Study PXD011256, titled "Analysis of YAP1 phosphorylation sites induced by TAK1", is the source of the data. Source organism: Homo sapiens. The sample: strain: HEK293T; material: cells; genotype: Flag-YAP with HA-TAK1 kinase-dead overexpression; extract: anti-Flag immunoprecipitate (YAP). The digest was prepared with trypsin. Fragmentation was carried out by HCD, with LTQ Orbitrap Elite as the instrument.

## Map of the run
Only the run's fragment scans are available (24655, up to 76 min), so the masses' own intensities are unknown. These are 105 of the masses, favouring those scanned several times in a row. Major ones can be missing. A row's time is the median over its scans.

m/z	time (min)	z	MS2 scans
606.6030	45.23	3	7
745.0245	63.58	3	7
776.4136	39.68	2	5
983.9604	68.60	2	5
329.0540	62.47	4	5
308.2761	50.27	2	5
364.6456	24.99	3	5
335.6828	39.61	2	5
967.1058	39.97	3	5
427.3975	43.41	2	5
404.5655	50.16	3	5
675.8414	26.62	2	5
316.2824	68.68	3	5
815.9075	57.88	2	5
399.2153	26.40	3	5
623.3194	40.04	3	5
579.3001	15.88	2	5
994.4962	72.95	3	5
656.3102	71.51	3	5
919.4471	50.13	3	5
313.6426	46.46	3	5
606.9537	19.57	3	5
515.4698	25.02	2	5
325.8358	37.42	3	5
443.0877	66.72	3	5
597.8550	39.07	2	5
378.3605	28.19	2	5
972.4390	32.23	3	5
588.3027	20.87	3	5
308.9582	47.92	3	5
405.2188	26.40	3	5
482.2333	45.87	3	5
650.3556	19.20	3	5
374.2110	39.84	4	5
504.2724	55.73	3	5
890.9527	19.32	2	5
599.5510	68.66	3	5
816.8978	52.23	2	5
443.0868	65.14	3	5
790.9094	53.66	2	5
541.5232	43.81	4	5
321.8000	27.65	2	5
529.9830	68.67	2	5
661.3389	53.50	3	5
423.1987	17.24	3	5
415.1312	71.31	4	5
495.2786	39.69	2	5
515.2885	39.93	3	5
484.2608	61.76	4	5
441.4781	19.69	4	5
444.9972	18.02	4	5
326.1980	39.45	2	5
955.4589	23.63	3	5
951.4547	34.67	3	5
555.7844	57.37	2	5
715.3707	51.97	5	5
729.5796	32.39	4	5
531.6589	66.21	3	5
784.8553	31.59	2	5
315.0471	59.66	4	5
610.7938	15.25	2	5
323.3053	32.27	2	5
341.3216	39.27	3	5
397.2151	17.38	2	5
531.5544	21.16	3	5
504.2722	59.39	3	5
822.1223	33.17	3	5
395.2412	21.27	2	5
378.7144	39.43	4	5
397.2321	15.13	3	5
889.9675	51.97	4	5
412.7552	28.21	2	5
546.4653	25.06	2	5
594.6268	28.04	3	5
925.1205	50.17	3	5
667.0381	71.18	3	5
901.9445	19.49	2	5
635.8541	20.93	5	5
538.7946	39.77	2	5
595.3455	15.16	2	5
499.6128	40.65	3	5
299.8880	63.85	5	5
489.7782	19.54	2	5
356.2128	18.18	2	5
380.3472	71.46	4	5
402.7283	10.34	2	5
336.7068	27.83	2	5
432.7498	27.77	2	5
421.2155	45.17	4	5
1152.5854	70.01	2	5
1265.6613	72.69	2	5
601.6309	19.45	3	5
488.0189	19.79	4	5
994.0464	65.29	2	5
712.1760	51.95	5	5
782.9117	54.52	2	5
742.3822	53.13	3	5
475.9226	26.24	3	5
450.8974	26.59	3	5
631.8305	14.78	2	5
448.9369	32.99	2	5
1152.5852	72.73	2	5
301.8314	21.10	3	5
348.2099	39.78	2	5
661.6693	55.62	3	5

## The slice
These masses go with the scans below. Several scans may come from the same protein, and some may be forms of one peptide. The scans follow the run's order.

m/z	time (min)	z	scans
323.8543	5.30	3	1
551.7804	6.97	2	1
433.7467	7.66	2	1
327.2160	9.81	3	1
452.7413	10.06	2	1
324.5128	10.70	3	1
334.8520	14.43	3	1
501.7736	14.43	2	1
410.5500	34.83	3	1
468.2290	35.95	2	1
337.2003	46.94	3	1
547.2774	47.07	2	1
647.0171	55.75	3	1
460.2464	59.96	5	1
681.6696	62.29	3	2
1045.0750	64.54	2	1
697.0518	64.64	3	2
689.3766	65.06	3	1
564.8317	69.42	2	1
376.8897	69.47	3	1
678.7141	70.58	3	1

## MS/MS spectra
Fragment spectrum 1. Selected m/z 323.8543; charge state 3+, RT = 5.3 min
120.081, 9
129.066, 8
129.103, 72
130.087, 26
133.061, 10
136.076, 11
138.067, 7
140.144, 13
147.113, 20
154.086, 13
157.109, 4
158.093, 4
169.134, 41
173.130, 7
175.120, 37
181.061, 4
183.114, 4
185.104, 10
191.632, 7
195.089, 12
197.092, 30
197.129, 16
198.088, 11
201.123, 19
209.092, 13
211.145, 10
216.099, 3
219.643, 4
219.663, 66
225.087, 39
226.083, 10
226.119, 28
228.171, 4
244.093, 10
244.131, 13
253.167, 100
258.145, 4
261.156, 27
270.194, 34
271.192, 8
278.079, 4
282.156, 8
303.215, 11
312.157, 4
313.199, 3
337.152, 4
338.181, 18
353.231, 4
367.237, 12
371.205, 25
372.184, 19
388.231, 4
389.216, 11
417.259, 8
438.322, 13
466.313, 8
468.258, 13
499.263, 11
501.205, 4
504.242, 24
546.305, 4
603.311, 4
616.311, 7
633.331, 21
Matches:
- LRPVN(deam)QNK - 99%
Source protein: RNA-binding protein FXR1 (FXR1, P51114)
Ion assignments: y1 +K (147.113), y2 +N (261.156), y3 +Q (389.216), y4 +N(deam) (504.242), y5 +V (603.311), b2 +LR (270.194), b4 +PV (466.313), y1-H2O (129.103), y1-NH3 (130.087), y2-NH3 (244.131), y3-H2O (371.205), y3-NH3 (372.184), b2-NH3 (253.167), b3-H2O++ (175.120), a4 (438.322), PVN(deam) internal (312.157), RPV internal (353.231), RPVN(deam) internal (468.258)

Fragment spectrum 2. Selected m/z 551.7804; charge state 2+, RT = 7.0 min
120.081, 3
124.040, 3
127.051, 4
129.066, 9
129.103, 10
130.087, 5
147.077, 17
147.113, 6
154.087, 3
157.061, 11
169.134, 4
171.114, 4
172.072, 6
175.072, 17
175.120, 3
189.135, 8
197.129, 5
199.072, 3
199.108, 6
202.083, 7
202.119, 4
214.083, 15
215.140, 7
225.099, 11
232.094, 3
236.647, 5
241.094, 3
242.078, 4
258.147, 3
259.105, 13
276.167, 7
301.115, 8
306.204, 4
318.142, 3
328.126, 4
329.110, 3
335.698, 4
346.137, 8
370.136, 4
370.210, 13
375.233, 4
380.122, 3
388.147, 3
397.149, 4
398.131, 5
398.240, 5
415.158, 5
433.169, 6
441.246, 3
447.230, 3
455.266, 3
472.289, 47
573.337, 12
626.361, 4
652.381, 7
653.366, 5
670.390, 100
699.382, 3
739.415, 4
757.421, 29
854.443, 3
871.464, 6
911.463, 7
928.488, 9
Matches:
- SSGNSPTPVSR(me) - 90%
Source protein: BAG family molecular chaperone regulator 4 (BAG4, O95429)
Ion assignments: y1 +R(me) (189.135), y2 +S (276.167), y3 +V (375.233), y4 +P (472.289), y5 +T (573.337), y6 +P (670.390), y6++ (335.698), y7 +S (757.421), y8 +N (871.464), y9 +G (928.488), b2 +SS (175.072), b3 +G (232.094), b4 +N (346.137), b5 +S (433.169), y4-NH3 (455.266), y6-H2O (652.381), y6-NH3 (653.366), y7-H2O (739.415), y7-H2O++ (370.210), y8-NH3 (854.443), y9-NH3 (911.463), b2-H2O (157.061), b3-H2O (214.083), b4-H2O (328.126), b4-NH3 (329.110), b5-H2O (415.158), a2 (147.077), a4 (318.142), PV-CO internal (169.134), PT-CO internal (171.114), GN internal (172.072), PV internal (197.129), PT internal (199.108), NS internal (202.083), SGN-H2O internal (241.094), SGN internal (259.105)

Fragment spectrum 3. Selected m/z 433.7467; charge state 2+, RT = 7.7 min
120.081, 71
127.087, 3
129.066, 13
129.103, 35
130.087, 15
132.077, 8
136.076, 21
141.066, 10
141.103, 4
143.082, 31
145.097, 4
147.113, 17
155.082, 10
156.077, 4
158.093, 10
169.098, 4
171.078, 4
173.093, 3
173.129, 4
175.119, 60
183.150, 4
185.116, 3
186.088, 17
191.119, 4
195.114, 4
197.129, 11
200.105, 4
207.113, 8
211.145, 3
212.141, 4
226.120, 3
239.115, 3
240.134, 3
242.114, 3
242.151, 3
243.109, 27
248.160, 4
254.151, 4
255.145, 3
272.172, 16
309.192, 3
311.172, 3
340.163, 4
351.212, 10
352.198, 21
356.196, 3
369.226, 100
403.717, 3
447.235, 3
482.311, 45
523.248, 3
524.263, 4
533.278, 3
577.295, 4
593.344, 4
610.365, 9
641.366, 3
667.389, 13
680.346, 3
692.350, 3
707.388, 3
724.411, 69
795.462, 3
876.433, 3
Matches:
- AAGGQLPPR - 99%
Source protein: Leucine-rich repeat-containing protein 47 (LRRC47, Q8N1G4)
Ion assignments: y1 +R (175.119), y2 +P (272.172), y3 +P (369.226), y4 +L (482.311), y5 +Q (610.365), y6 +G (667.389), y7 +G (724.411), b2 +AA (143.082), b3 +G (200.105), y1-NH3 (158.093), y2-NH3 (255.145), y3-H2O (351.212), y3-NH3 (352.198), y5-NH3 (593.344), y7-NH3 (707.388), b4-H2O (239.115), AG internal (129.066), LP-CO internal (183.150), GQ internal (186.088), PP internal (195.114), LP internal (211.145), QL internal (242.151), GGQ internal (243.109), GGQL internal (356.196)

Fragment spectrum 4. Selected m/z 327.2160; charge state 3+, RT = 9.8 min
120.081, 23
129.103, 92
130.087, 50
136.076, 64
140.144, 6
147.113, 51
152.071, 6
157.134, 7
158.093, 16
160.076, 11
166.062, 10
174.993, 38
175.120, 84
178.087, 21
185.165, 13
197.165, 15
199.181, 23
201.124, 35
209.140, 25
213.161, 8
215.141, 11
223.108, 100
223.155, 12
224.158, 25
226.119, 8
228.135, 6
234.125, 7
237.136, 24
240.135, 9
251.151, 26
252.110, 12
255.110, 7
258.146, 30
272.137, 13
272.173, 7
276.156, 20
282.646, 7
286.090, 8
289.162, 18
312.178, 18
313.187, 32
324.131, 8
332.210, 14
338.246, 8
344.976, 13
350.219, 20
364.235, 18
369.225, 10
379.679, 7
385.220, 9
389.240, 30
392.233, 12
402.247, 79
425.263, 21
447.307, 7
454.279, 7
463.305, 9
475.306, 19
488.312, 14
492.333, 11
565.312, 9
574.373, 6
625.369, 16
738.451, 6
Matches:
- KIIHVLEK - 99%
Source protein: BAG family molecular chaperone regulator 4 (BAG4, O95429)
Ion assignments: y1 +K (147.113), y2 +E (276.156), y3 +L (389.240), y4 +V (488.312), y5 +H (625.369), y5++ (313.187), y6 +I (738.451), b4 (492.333), y1-H2O (129.103), y1-NH3 (130.087), y2-H2O (258.146), b3-NH3 (338.246), b4-NH3 (475.306), b5-NH3 (574.373), IHV internal (350.219), IIH internal (364.235), IIHV internal (463.305)

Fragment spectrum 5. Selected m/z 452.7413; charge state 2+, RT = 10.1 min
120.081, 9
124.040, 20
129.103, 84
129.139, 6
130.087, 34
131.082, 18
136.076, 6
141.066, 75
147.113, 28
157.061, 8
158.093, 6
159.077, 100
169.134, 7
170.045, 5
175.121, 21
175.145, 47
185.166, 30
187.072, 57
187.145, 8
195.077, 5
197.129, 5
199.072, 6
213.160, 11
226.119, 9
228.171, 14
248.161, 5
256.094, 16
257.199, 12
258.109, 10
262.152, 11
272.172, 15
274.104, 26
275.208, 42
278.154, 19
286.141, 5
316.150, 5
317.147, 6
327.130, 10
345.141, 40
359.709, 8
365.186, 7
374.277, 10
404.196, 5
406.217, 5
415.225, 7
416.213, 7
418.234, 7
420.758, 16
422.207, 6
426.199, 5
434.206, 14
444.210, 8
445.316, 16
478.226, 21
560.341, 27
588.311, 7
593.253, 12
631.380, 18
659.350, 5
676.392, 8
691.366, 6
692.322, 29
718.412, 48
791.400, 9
Matches:
- GESADAVKK - 99%
Source protein: RNA-binding protein FXR1 (FXR1, P51114)
Ion assignments: y1 +K (147.113), y2 +K (275.208), y3 +V (374.277), y4 +A (445.316), y5 +D (560.341), y6 +A (631.380), y7 +S (718.412), y7++ (359.709), b2 +GE (187.072), b3 +S (274.104), b4 +A (345.141), y1-H2O (129.103), y1-NH3 (130.087), y2-H2O (257.199), y8-H2O++ (415.225), b3-H2O (256.094), b4-H2O (327.130), a2 (159.077), a4 (317.147), VK internal (228.171), ADA internal (258.109), DAV internal (286.141)

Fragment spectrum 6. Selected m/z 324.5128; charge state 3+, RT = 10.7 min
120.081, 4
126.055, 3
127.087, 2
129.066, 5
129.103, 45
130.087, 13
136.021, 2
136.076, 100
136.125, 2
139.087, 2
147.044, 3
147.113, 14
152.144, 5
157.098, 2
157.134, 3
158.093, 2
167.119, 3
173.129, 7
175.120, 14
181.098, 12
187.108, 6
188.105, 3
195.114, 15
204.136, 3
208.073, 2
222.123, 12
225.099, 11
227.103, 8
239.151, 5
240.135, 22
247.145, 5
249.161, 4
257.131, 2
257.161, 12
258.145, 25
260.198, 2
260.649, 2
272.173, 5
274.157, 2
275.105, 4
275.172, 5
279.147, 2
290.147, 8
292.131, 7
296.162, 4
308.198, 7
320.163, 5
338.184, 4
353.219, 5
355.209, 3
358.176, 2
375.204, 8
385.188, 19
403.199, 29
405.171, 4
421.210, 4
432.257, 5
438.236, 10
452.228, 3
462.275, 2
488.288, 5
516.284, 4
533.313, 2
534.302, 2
Matches:
- EKYLYQK - 95%
Source protein: Pescadillo homolog (PES1, O00541)
Ion assignments: y1 +K (147.113), y2 +Q (275.172), y3 +Y (438.236), b2 +EK (258.145), b3 +Y (421.210), y1-H2O (129.103), y1-NH3 (130.087), y2-H2O (257.161), y4-H2O (533.313), b2-H2O (240.135), b3-H2O (403.199), b4-H2O (516.284), YQ internal (292.131), Y immonium (136.076)

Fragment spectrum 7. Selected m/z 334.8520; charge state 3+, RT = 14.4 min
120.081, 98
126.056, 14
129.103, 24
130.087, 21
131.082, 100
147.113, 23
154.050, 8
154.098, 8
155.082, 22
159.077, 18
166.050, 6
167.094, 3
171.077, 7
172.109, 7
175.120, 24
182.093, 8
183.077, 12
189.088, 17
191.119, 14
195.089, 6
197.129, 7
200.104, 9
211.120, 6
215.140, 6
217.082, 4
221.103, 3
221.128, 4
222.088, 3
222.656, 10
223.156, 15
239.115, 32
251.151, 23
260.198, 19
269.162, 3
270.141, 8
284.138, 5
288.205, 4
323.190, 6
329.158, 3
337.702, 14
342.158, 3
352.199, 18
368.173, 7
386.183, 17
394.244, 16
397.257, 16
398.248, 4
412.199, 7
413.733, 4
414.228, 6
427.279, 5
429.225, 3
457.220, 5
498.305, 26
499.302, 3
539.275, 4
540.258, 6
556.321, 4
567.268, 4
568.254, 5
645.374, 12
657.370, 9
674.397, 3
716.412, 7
Matches:
- SAQAFTHLK - 99%
Source protein: Nuclear RNA export factor 1 (NXF1, Q9UBU9)
Ion assignments: y1 +K (147.113), y2 +L (260.198), y3 +H (397.257), y4 +T (498.305), y5 +F (645.374), y5++ (323.190), y6 +A (716.412), b2 +SA (159.077), y1-H2O (129.103), y1-NH3 (130.087), y7-H2O++ (413.733), y7-NH3++ (414.228), a2 (131.082), AQ-CO internal (172.109), AQ internal (200.104), TH-CO internal (211.120), TH-H2O internal (221.103), HL-CO internal (223.156), TH internal (239.115), HL internal (251.151), THL internal (352.199), FTH-H2O internal (368.173), FTH internal (386.183), AFTH internal (457.220), F immonium (120.081)

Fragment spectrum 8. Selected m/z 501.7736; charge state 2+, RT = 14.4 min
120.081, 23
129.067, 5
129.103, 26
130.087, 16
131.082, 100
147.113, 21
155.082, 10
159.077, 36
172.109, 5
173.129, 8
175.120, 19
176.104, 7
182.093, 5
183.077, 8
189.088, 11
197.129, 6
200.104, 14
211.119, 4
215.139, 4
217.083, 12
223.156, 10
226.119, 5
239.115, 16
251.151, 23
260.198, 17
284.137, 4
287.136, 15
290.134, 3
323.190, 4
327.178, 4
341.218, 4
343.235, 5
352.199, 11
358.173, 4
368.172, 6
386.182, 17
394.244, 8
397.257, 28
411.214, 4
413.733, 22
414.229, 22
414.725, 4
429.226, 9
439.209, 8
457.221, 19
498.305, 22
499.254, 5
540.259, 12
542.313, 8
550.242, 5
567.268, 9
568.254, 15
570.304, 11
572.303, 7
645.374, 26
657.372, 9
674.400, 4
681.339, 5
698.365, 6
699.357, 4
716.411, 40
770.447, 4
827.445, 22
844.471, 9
Same neutral mass as scan 7, at another charge and at about the same time. The peaks in common include scan 7's b2, y1, y2, y3, y4, y5, y5++ and y6.
Matches:
- SAQAFTHLK - 99%
Source protein: Nuclear RNA export factor 1 (NXF1, Q9UBU9)
Ion assignments: y1 +K (147.113), y2 +L (260.198), y3 +H (397.257), y4 +T (498.305), y5 +F (645.374), y5++ (323.190), y6 +A (716.411), y7 +Q (844.471), b2 +SA (159.077), b3 +Q (287.136), b4 +A (358.173), y1-H2O (129.103), y1-NH3 (130.087), y7-NH3 (827.445), y7-H2O++ (413.733), y7-NH3++ (414.229), a2 (131.082), AQ-CO internal (172.109), AQ internal (200.104), TH-CO internal (211.119), HL-CO internal (223.156), TH internal (239.115), HL internal (251.151), THL internal (352.199), FTH-H2O internal (368.172), FTH internal (386.182), AFTH internal (457.221), F immonium (120.081)

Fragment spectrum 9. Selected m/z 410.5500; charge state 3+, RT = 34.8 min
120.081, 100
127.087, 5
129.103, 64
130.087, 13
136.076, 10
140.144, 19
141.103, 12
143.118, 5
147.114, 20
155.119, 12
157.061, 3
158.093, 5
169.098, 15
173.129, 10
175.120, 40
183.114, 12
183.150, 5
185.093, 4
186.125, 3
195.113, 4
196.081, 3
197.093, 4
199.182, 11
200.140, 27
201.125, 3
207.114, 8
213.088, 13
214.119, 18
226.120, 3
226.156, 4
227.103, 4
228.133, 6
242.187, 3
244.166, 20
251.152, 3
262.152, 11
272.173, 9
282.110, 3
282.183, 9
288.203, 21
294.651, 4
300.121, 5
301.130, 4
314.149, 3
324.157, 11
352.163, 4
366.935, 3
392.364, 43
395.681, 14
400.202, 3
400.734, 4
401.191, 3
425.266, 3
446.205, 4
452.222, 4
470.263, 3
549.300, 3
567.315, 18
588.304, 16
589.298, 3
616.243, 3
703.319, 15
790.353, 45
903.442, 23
Matches:
- VNILSDM(diox)HLR - 90%
Source protein: RNA-binding protein FXR1 (FXR1, P51114)
Ion assignments: y1 +R (175.120), y2 +L (288.203), y3 +H (425.266), y4 +M(diox) (588.304), y4++ (294.651), y5 +D (703.319), y5++ (352.163), y6 +S (790.353), y6++ (395.681), y7 +L (903.442), y7++ (452.222), b2 +VN (214.119), y1-NH3 (158.093), b2-NH3 (197.093), a2 (186.125)

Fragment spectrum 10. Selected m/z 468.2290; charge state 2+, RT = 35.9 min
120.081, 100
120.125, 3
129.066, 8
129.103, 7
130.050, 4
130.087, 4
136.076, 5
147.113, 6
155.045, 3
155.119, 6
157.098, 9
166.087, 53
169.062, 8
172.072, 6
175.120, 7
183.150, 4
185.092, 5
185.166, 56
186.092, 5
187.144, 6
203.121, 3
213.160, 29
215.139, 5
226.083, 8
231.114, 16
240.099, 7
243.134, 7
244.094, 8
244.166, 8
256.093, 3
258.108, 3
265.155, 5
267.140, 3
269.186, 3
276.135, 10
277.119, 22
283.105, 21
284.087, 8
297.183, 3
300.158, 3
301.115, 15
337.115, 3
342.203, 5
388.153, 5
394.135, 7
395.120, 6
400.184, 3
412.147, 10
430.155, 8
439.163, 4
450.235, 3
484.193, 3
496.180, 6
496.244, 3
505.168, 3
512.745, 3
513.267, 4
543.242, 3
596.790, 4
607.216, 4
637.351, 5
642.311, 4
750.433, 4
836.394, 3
Matches:
- VLEGNEQF - 99%
Source protein: Trypsin (P00761, Sus scrofa) (or a close relative), a common contaminant
Ion assignments: y1 +F (166.087), b2 +VL (213.160), b3 +E (342.203), b5 +GN (513.267), b6 +E (642.311), y2-H2O (276.135), y2-NH3 (277.119), b5-NH3 (496.244), a2 (185.166), GN internal (172.072), LE-CO internal (215.139), NE-H2O internal (226.083), EQ-H2O internal (240.099), LE internal (243.134), NE internal (244.094), EQ internal (258.108), EGN-H2O internal (283.105), LEG internal (300.158), EGN internal (301.115), EGNE internal (430.155), F immonium (120.081)

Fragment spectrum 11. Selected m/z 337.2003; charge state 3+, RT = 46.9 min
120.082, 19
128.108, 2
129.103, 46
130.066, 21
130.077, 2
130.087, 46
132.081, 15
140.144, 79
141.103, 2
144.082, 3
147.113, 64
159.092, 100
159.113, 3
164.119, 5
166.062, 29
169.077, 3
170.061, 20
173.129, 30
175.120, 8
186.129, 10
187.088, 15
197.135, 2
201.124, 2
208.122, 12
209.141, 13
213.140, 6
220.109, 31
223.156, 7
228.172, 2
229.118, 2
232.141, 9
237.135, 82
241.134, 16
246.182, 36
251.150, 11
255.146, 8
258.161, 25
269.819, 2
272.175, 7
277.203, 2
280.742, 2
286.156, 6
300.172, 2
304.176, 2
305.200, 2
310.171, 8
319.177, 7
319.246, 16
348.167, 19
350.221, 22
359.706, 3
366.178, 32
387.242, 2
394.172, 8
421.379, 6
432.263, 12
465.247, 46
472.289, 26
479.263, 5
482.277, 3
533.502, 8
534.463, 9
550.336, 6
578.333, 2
Matches:
- VHLDLWVK - 90%
Source protein: Nucleolar transcription factor 1 (UBTF, P17480)
Ion assignments: y1 +K (147.113), y2 +V (246.182), y3 +W (432.263), y7+++ (304.176), b2 +VH (237.135), b3 +L (350.221), b4 +D (465.247), b5 +L (578.333), y1-H2O (129.103), y1-NH3 (130.087), y2-H2O (228.172), y3-NH3++ (208.122), a2 (209.141), a5 (550.336), LD-CO internal (201.124), HL-CO internal (223.156), LD internal (229.118), HL internal (251.150), WV-CO internal (258.161), LW-CO internal (272.175), WV internal (286.156), LW internal (300.172), HLD internal (366.178), HLDL internal (479.263), W immonium (159.092)

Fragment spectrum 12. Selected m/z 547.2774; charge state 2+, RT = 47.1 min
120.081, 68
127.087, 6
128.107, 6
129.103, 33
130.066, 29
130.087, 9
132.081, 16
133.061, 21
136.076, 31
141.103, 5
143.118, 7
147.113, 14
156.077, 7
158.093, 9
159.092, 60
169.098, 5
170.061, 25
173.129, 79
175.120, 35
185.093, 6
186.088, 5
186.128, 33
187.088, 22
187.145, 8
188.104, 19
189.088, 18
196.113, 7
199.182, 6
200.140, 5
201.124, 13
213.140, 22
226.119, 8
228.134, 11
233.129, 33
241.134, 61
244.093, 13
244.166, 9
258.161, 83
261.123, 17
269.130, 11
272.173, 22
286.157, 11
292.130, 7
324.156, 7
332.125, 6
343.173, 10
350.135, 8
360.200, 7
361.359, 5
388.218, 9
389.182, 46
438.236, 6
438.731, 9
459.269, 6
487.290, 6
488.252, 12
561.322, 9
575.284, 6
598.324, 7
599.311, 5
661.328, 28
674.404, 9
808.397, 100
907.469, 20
Matches:
- WVFDSVNAR - 99%
Source protein: Pescadillo homolog (PES1, O00541)
Ion assignments: y1 +R (175.120), y3 +NA (360.200), y4 +V (459.269), y6 +DS (661.328), y7 +F (808.397), y8 +V (907.469), b2 +WV (286.157), y1-NH3 (158.093), y3-NH3 (343.173), a2 (258.161), FDS-H2O internal (332.125), FDS internal (350.135), F immonium (120.081), W immonium (159.092)

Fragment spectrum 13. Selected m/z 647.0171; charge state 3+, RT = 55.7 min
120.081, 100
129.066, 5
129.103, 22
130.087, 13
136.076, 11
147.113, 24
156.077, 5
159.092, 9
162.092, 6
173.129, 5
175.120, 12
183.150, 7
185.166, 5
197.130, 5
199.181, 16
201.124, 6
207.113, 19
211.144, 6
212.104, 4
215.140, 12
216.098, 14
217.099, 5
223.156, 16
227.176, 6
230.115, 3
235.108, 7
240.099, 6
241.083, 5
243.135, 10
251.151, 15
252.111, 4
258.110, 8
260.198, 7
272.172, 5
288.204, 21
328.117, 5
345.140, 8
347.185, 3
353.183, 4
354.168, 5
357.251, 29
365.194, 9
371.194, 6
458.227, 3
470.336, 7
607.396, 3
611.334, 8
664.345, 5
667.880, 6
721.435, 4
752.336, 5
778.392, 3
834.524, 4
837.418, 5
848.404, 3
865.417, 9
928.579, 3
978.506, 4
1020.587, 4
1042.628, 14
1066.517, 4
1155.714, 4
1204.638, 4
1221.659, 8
Matches:
- FSQELLSNGELNHLPLK - 99%
Source protein: Nucleolar transcription factor 1 (UBTF, P17480)
Ion assignments: y1 +K (147.113), y2 +L (260.198), y3 +P (357.251), y4 +L (470.336), y5 +H (607.396), y6 +N (721.435), y7 +L (834.524), y9 +GE (1020.587), y11 +SN (1221.659), y11++ (611.334), y12++ +L (667.880), b2 +FS (235.108), y1-H2O (129.103), y1-NH3 (130.087), y11-NH3 (1204.638), b2-H2O (217.099), a2 (207.113), LS-CO internal (173.129), LP-CO internal (183.150), LL-CO internal (199.181), LS internal (201.124), LP internal (211.144), EL-CO internal (215.140), SQ internal (216.098), HL-CO internal (223.156), LL internal (227.176), QE-CO internal (230.115), QE-H2O internal (240.099), EL internal (243.135), HL internal (251.151), NH internal (252.111), QE internal (258.110), SQE internal (345.140), QEL-H2O internal (353.183), LNH internal (365.194), QEL internal (371.194), SQEL internal (458.227), F immonium (120.081)

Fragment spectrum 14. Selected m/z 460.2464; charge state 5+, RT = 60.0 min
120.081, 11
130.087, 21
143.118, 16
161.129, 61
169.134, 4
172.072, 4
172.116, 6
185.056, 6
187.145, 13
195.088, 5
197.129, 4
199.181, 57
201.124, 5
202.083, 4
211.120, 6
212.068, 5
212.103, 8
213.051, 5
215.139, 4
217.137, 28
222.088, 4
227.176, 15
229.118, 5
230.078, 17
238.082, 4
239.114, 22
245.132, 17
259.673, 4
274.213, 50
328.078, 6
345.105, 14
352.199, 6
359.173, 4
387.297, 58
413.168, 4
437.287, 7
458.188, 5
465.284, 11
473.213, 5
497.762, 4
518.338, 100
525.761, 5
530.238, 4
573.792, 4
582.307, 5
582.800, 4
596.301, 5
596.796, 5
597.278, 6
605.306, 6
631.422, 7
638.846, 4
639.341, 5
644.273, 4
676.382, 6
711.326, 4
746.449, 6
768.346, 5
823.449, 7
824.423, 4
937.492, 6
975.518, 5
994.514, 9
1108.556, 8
Matches: no confident match

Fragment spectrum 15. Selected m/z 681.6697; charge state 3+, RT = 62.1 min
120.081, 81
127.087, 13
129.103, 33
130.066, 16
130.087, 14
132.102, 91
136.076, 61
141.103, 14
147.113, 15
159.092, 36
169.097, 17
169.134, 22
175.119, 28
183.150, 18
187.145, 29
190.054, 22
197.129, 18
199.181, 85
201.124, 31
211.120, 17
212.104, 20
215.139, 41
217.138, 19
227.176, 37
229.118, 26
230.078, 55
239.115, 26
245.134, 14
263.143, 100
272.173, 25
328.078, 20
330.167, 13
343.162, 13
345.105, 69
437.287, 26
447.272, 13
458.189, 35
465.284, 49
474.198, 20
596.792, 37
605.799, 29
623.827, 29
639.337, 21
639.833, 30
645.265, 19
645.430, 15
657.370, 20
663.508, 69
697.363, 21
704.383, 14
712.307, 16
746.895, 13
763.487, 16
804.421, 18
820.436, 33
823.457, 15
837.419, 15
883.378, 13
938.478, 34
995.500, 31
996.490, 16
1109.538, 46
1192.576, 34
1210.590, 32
Matches: no confident match

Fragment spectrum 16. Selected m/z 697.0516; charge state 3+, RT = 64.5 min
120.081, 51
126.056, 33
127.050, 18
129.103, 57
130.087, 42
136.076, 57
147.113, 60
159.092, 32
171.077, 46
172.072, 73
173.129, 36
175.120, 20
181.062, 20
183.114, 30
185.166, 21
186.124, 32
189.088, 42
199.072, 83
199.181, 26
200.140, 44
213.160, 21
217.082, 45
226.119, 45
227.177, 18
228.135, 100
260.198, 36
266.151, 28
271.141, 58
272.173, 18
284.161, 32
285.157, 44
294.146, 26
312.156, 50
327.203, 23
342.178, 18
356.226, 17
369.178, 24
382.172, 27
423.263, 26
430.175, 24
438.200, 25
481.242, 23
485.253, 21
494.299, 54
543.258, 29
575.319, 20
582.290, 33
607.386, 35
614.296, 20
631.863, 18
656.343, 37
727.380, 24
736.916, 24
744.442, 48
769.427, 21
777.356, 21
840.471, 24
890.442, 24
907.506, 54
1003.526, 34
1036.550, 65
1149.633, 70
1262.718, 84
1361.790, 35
Matches:
- ESIGNVQVLLEYHIAYLK - 99%
Source protein: RNA-binding protein FXR1 (FXR1, P51114)
Ion assignments: y1 +K (147.113), y2 +L (260.198), y3 +Y (423.263), y4 +A (494.299), y5 +I (607.386), y6 +H (744.442), y7 +Y (907.506), y8 +E (1036.550), y9 +L (1149.633), y9++ (575.319), y10 +L (1262.718), y10++ (631.863), y11 +V (1361.790), b2 +ES (217.082), y1-H2O (129.103), y1-NH3 (130.087), y12-NH3++ (736.916), b2-H2O (199.072), b3-H2O (312.156), b4-H2O (369.178), b6-H2O (582.290), a2 (189.088), GN internal (172.072), VL-CO internal (185.166), LL-CO internal (199.181), VQ-CO internal (200.140), VL internal (213.160), LL internal (227.177), VQ internal (228.135), GNV internal (271.141), IGN internal (285.157), VQV internal (327.203), NVQ internal (342.178), EYH internal (430.175), YHIA internal (485.253), LEYH internal (543.258), Y immonium (136.076)

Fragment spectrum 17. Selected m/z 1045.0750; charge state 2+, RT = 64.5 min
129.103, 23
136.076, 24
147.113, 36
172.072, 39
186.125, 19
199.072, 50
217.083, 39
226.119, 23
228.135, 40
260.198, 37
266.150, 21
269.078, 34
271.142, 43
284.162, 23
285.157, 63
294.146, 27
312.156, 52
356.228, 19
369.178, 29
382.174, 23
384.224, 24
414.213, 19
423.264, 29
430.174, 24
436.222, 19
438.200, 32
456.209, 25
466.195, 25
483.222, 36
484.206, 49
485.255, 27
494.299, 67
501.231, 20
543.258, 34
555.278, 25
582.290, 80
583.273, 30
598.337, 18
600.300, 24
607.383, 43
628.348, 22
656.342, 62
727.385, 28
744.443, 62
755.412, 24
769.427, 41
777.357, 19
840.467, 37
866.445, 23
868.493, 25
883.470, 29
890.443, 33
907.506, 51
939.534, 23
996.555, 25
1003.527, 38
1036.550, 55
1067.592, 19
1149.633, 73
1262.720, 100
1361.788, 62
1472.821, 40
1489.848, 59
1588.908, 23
Same neutral mass as scan 16, at another charge and at about the same time. The peaks in common include scan 16's y4, y5, y6, y7, y8, y9, y10 and y11.
Matches:
- ESIGNVQVLLEYHIAYLK - 99%
Source protein: RNA-binding protein FXR1 (FXR1, P51114)
Ion assignments: y1 +K (147.113), y2 +L (260.198), y3 +Y (423.264), y4 +A (494.299), y5 +I (607.383), y6 +H (744.443), y7 +Y (907.506), y8 +E (1036.550), y9 +L (1149.633), y10 +L (1262.720), y11 +V (1361.788), y12 +Q (1489.848), y13 +V (1588.908), b2 +ES (217.083), b5 +IGN (501.231), b6 +V (600.300), y1-H2O (129.103), y12-NH3 (1472.821), b2-H2O (199.072), b3-H2O (312.156), b4-H2O (369.178), b5-H2O (483.222), b5-NH3 (484.206), b6-H2O (582.290), b6-NH3 (583.273), GN internal (172.072), VQ internal (228.135), GNV internal (271.142), IGN internal (285.157), IGNV internal (384.224), YHI internal (414.213), EYH internal (430.174), YHIA internal (485.255), LEYH internal (543.258), Y immonium (136.076)

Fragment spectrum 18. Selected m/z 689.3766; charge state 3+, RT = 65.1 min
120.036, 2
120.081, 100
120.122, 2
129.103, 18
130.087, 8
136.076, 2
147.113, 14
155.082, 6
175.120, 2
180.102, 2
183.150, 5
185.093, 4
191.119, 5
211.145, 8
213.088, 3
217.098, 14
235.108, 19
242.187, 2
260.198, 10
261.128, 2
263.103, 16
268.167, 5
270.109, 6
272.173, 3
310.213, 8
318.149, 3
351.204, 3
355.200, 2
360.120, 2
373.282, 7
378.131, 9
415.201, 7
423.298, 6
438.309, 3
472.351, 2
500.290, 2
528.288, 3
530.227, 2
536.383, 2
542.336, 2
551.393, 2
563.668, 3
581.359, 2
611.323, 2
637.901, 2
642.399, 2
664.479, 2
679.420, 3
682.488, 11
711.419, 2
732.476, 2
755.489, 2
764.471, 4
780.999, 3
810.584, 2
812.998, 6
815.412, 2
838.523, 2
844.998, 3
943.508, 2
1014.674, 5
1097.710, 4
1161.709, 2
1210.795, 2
Matches:
- FDDPGLM(ox)LM(ox)GFKPLVLLK - 99%
Source protein: X-ray repair cross-complementing protein 6 (XRCC6, P12956)
Ion assignments: y1 +K (147.113), y2 +L (260.198), y3 +L (373.282), y4 +V (472.351), y6 +PL (682.488), y7 +K (810.584), y9 +GF (1014.674), y10 +M(ox) (1161.709), y10++ (581.359), y11++ +L (637.901), y12++ +M(ox) (711.419), y15++ +PGL (844.998), y15+++ (563.668), b2 +FD (263.103), b3 +D (378.131), y1-H2O (129.103), y1-NH3 (130.087), y2-H2O (242.187), y10-CH4SO (1097.710), y11-CH4SO (1210.795), y12-CH4SO++ (679.420), y15-CH4SO++ (812.998), b3-H2O (360.120), a2 (235.108), PG internal (155.082), PL-CO internal (183.150), DP-CO internal (185.093), PL internal (211.145), DP internal (213.088), LM(ox) internal (261.128), PGL internal (268.167), DPG internal (270.109), PLV internal (310.213), GLM(ox) internal (318.149), PGLM(ox) internal (415.201), PLVL internal (423.298), KPLV internal (438.309), PGLM(ox)L internal (528.288), PLVLL internal (536.383), F immonium (120.081)

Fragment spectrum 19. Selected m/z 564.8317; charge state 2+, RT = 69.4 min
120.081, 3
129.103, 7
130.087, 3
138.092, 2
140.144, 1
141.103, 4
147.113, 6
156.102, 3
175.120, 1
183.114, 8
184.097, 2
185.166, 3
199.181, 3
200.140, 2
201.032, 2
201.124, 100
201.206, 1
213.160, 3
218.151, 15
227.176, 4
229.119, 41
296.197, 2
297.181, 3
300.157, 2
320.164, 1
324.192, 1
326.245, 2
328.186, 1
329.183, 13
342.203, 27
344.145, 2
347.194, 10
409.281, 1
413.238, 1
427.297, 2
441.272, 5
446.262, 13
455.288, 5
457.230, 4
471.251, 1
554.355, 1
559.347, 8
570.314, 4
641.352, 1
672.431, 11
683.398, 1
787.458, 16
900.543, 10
Matches:
- DLLDLLVEAK - 99%
Source protein: ATP-dependent RNA helicase DDX3X (DDX3X, O00571) (or a close relative)
Ion assignments: y1 +K (147.113), y2 +A (218.151), y3 +E (347.194), y4 +V (446.262), y5 +L (559.347), y6 +L (672.431), y7 +D (787.458), y8 +L (900.543), b2 +DL (229.119), b3 +L (342.203), b4 +D (457.230), b5 +L (570.314), b6 +L (683.398), y1-H2O (129.103), y1-NH3 (130.087), y2-H2O (200.140), y3-H2O (329.183), b3-H2O (324.192), a2 (201.124), LV-CO internal (185.166), LL-CO internal (199.181), LV internal (213.160), LL internal (227.176), VEA internal (300.157), LLV internal (326.245), LVEA internal (413.238), DLLV internal (441.272), LLDL internal (455.288)

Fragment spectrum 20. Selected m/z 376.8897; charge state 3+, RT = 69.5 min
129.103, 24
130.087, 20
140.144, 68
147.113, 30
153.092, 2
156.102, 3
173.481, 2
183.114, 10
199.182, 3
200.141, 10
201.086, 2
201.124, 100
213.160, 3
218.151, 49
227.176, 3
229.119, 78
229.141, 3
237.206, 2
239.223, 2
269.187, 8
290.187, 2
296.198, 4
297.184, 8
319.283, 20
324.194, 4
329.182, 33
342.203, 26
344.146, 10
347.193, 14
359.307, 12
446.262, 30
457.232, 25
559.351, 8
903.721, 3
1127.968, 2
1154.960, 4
The same neutral mass as scan 19, at another charge and at about the same time. Shared peaks include scan 19's b2, b3, b4, y1, y2, y3, y4 and y5.
Matches:
- DLLDLLVEAK - 99%
Source protein: ATP-dependent RNA helicase DDX3X (DDX3X, O00571) (or a close relative)
Ion assignments: y1 +K (147.113), y2 +A (218.151), y3 +E (347.193), y4 +V (446.262), y5 +L (559.351), b2 +DL (229.119), b3 +L (342.203), b4 +D (457.232), y1-H2O (129.103), y1-NH3 (130.087), y2-H2O (200.141), y3-H2O (329.182), b3-H2O (324.194), a2 (201.124), LL-CO internal (199.182), EA internal (201.086), LV internal (213.160), LL internal (227.176)

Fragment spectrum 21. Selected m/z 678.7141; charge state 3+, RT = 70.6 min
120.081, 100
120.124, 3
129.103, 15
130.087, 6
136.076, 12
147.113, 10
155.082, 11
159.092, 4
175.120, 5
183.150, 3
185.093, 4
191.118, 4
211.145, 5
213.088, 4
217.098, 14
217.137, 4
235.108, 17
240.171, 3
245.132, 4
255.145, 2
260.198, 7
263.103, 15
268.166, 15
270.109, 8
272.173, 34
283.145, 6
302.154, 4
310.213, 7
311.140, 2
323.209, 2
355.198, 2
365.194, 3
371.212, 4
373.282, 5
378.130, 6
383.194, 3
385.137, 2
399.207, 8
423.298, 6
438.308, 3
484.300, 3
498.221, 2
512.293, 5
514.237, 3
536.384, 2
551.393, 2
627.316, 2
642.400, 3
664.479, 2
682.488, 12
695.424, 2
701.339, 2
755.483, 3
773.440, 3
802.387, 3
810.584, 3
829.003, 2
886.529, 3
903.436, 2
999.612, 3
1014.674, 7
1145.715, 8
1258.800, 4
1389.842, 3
Relative to scan 18, this peptide measures about 31.99 Da lighter. The peaks in common include scan 18's b2, b3, y1, y2, y3, y6, y7 and y9. Moved by the same mass, divided by the ion's charge: scan 18's y12++ to 695.424, y15++ to 829.003.
Matches:
- FDDPGLMLMGFKPLVLLK - 99%
Source protein: X-ray repair cross-complementing protein 6 (XRCC6, P12956)
Ion assignments: y1 +K (147.113), y2 +L (260.198), y3 +L (373.282), y6 +PLV (682.488), y7 +K (810.584), y9 +GF (1014.674), y10 +M (1145.715), y11 +L (1258.800), y12 +M (1389.842), y12++ (695.424), y15++ +PGL (829.003), b2 +FD (263.103), b3 +D (378.130), y1-H2O (129.103), y1-NH3 (130.087), a2 (235.108), PG internal (155.082), PL-CO internal (183.150), DP-CO internal (185.093), PL internal (211.145), DP internal (213.088), LM-CO internal (217.137), LM internal (245.132), PGL internal (268.166), DPG internal (270.109), GLM internal (302.154), PLV internal (310.213), DPGL internal (383.194), DDPG internal (385.137), PGLM internal (399.207), PLVL internal (423.298), KPLV internal (438.308), PGLML internal (512.293), PLVLL internal (536.384), F immonium (120.081)

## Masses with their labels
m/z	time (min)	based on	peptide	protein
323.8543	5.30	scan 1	LRPVN(deam)QNK	FXR1
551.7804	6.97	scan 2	SSGNSPTPVSR(me)	BAG4
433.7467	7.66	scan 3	AAGGQLPPR	LRRC47
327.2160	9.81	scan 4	KIIHVLEK	BAG4
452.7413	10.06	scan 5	GESADAVKK	FXR1
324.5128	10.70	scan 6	EKYLYQK	PES1
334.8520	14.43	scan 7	SAQAFTHLK	NXF1
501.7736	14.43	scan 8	SAQAFTHLK	NXF1
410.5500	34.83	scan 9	VNILSDM(diox)HLR	FXR1
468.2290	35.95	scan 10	VLEGNEQF	Trypsin (P00761) of Sus scrofa (or a close relative), a contaminant
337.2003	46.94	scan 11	VHLDLWVK	UBTF
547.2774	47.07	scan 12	WVFDSVNAR	PES1
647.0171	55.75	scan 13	FSQELLSNGELNHLPLK	UBTF
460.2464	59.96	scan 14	unlabelled	-
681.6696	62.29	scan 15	unlabelled	-
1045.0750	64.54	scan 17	ESIGNVQVLLEYHIAYLK	FXR1
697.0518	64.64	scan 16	ESIGNVQVLLEYHIAYLK	FXR1
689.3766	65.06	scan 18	FDDPGLM(ox)LM(ox)GFKPLVLLK	XRCC6
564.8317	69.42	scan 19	DLLDLLVEAK	DDX3X (or a close relative)
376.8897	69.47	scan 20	DLLDLLVEAK	DDX3X (or a close relative)
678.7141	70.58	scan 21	FDDPGLMLMGFKPLVLLK	XRCC6

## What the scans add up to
- Scans 1, 5, 9, 16 and 17: 4 peptides of RNA-binding protein FXR1 (FXR1, P51114). These scans cover residues 112-119, 181-190, 266-274 and 342-359 of its 621 residues.
- Scans 2 and 4: 2 peptides of BAG family molecular chaperone regulator 4 (BAG4, O95429). These scans cover residues 175-185 and 382-389 of its 457 residues.
- Scans 6 and 12: 2 peptides of Pescadillo homolog (PES1, O00541). These scans cover residues 397-405 and 544-550 of its 588 residues.
- Scans 11 and 13: 2 peptides of Nucleolar transcription factor 1 (UBTF, P17480). These scans cover residues 578-594 and 628-635 of its 764 residues.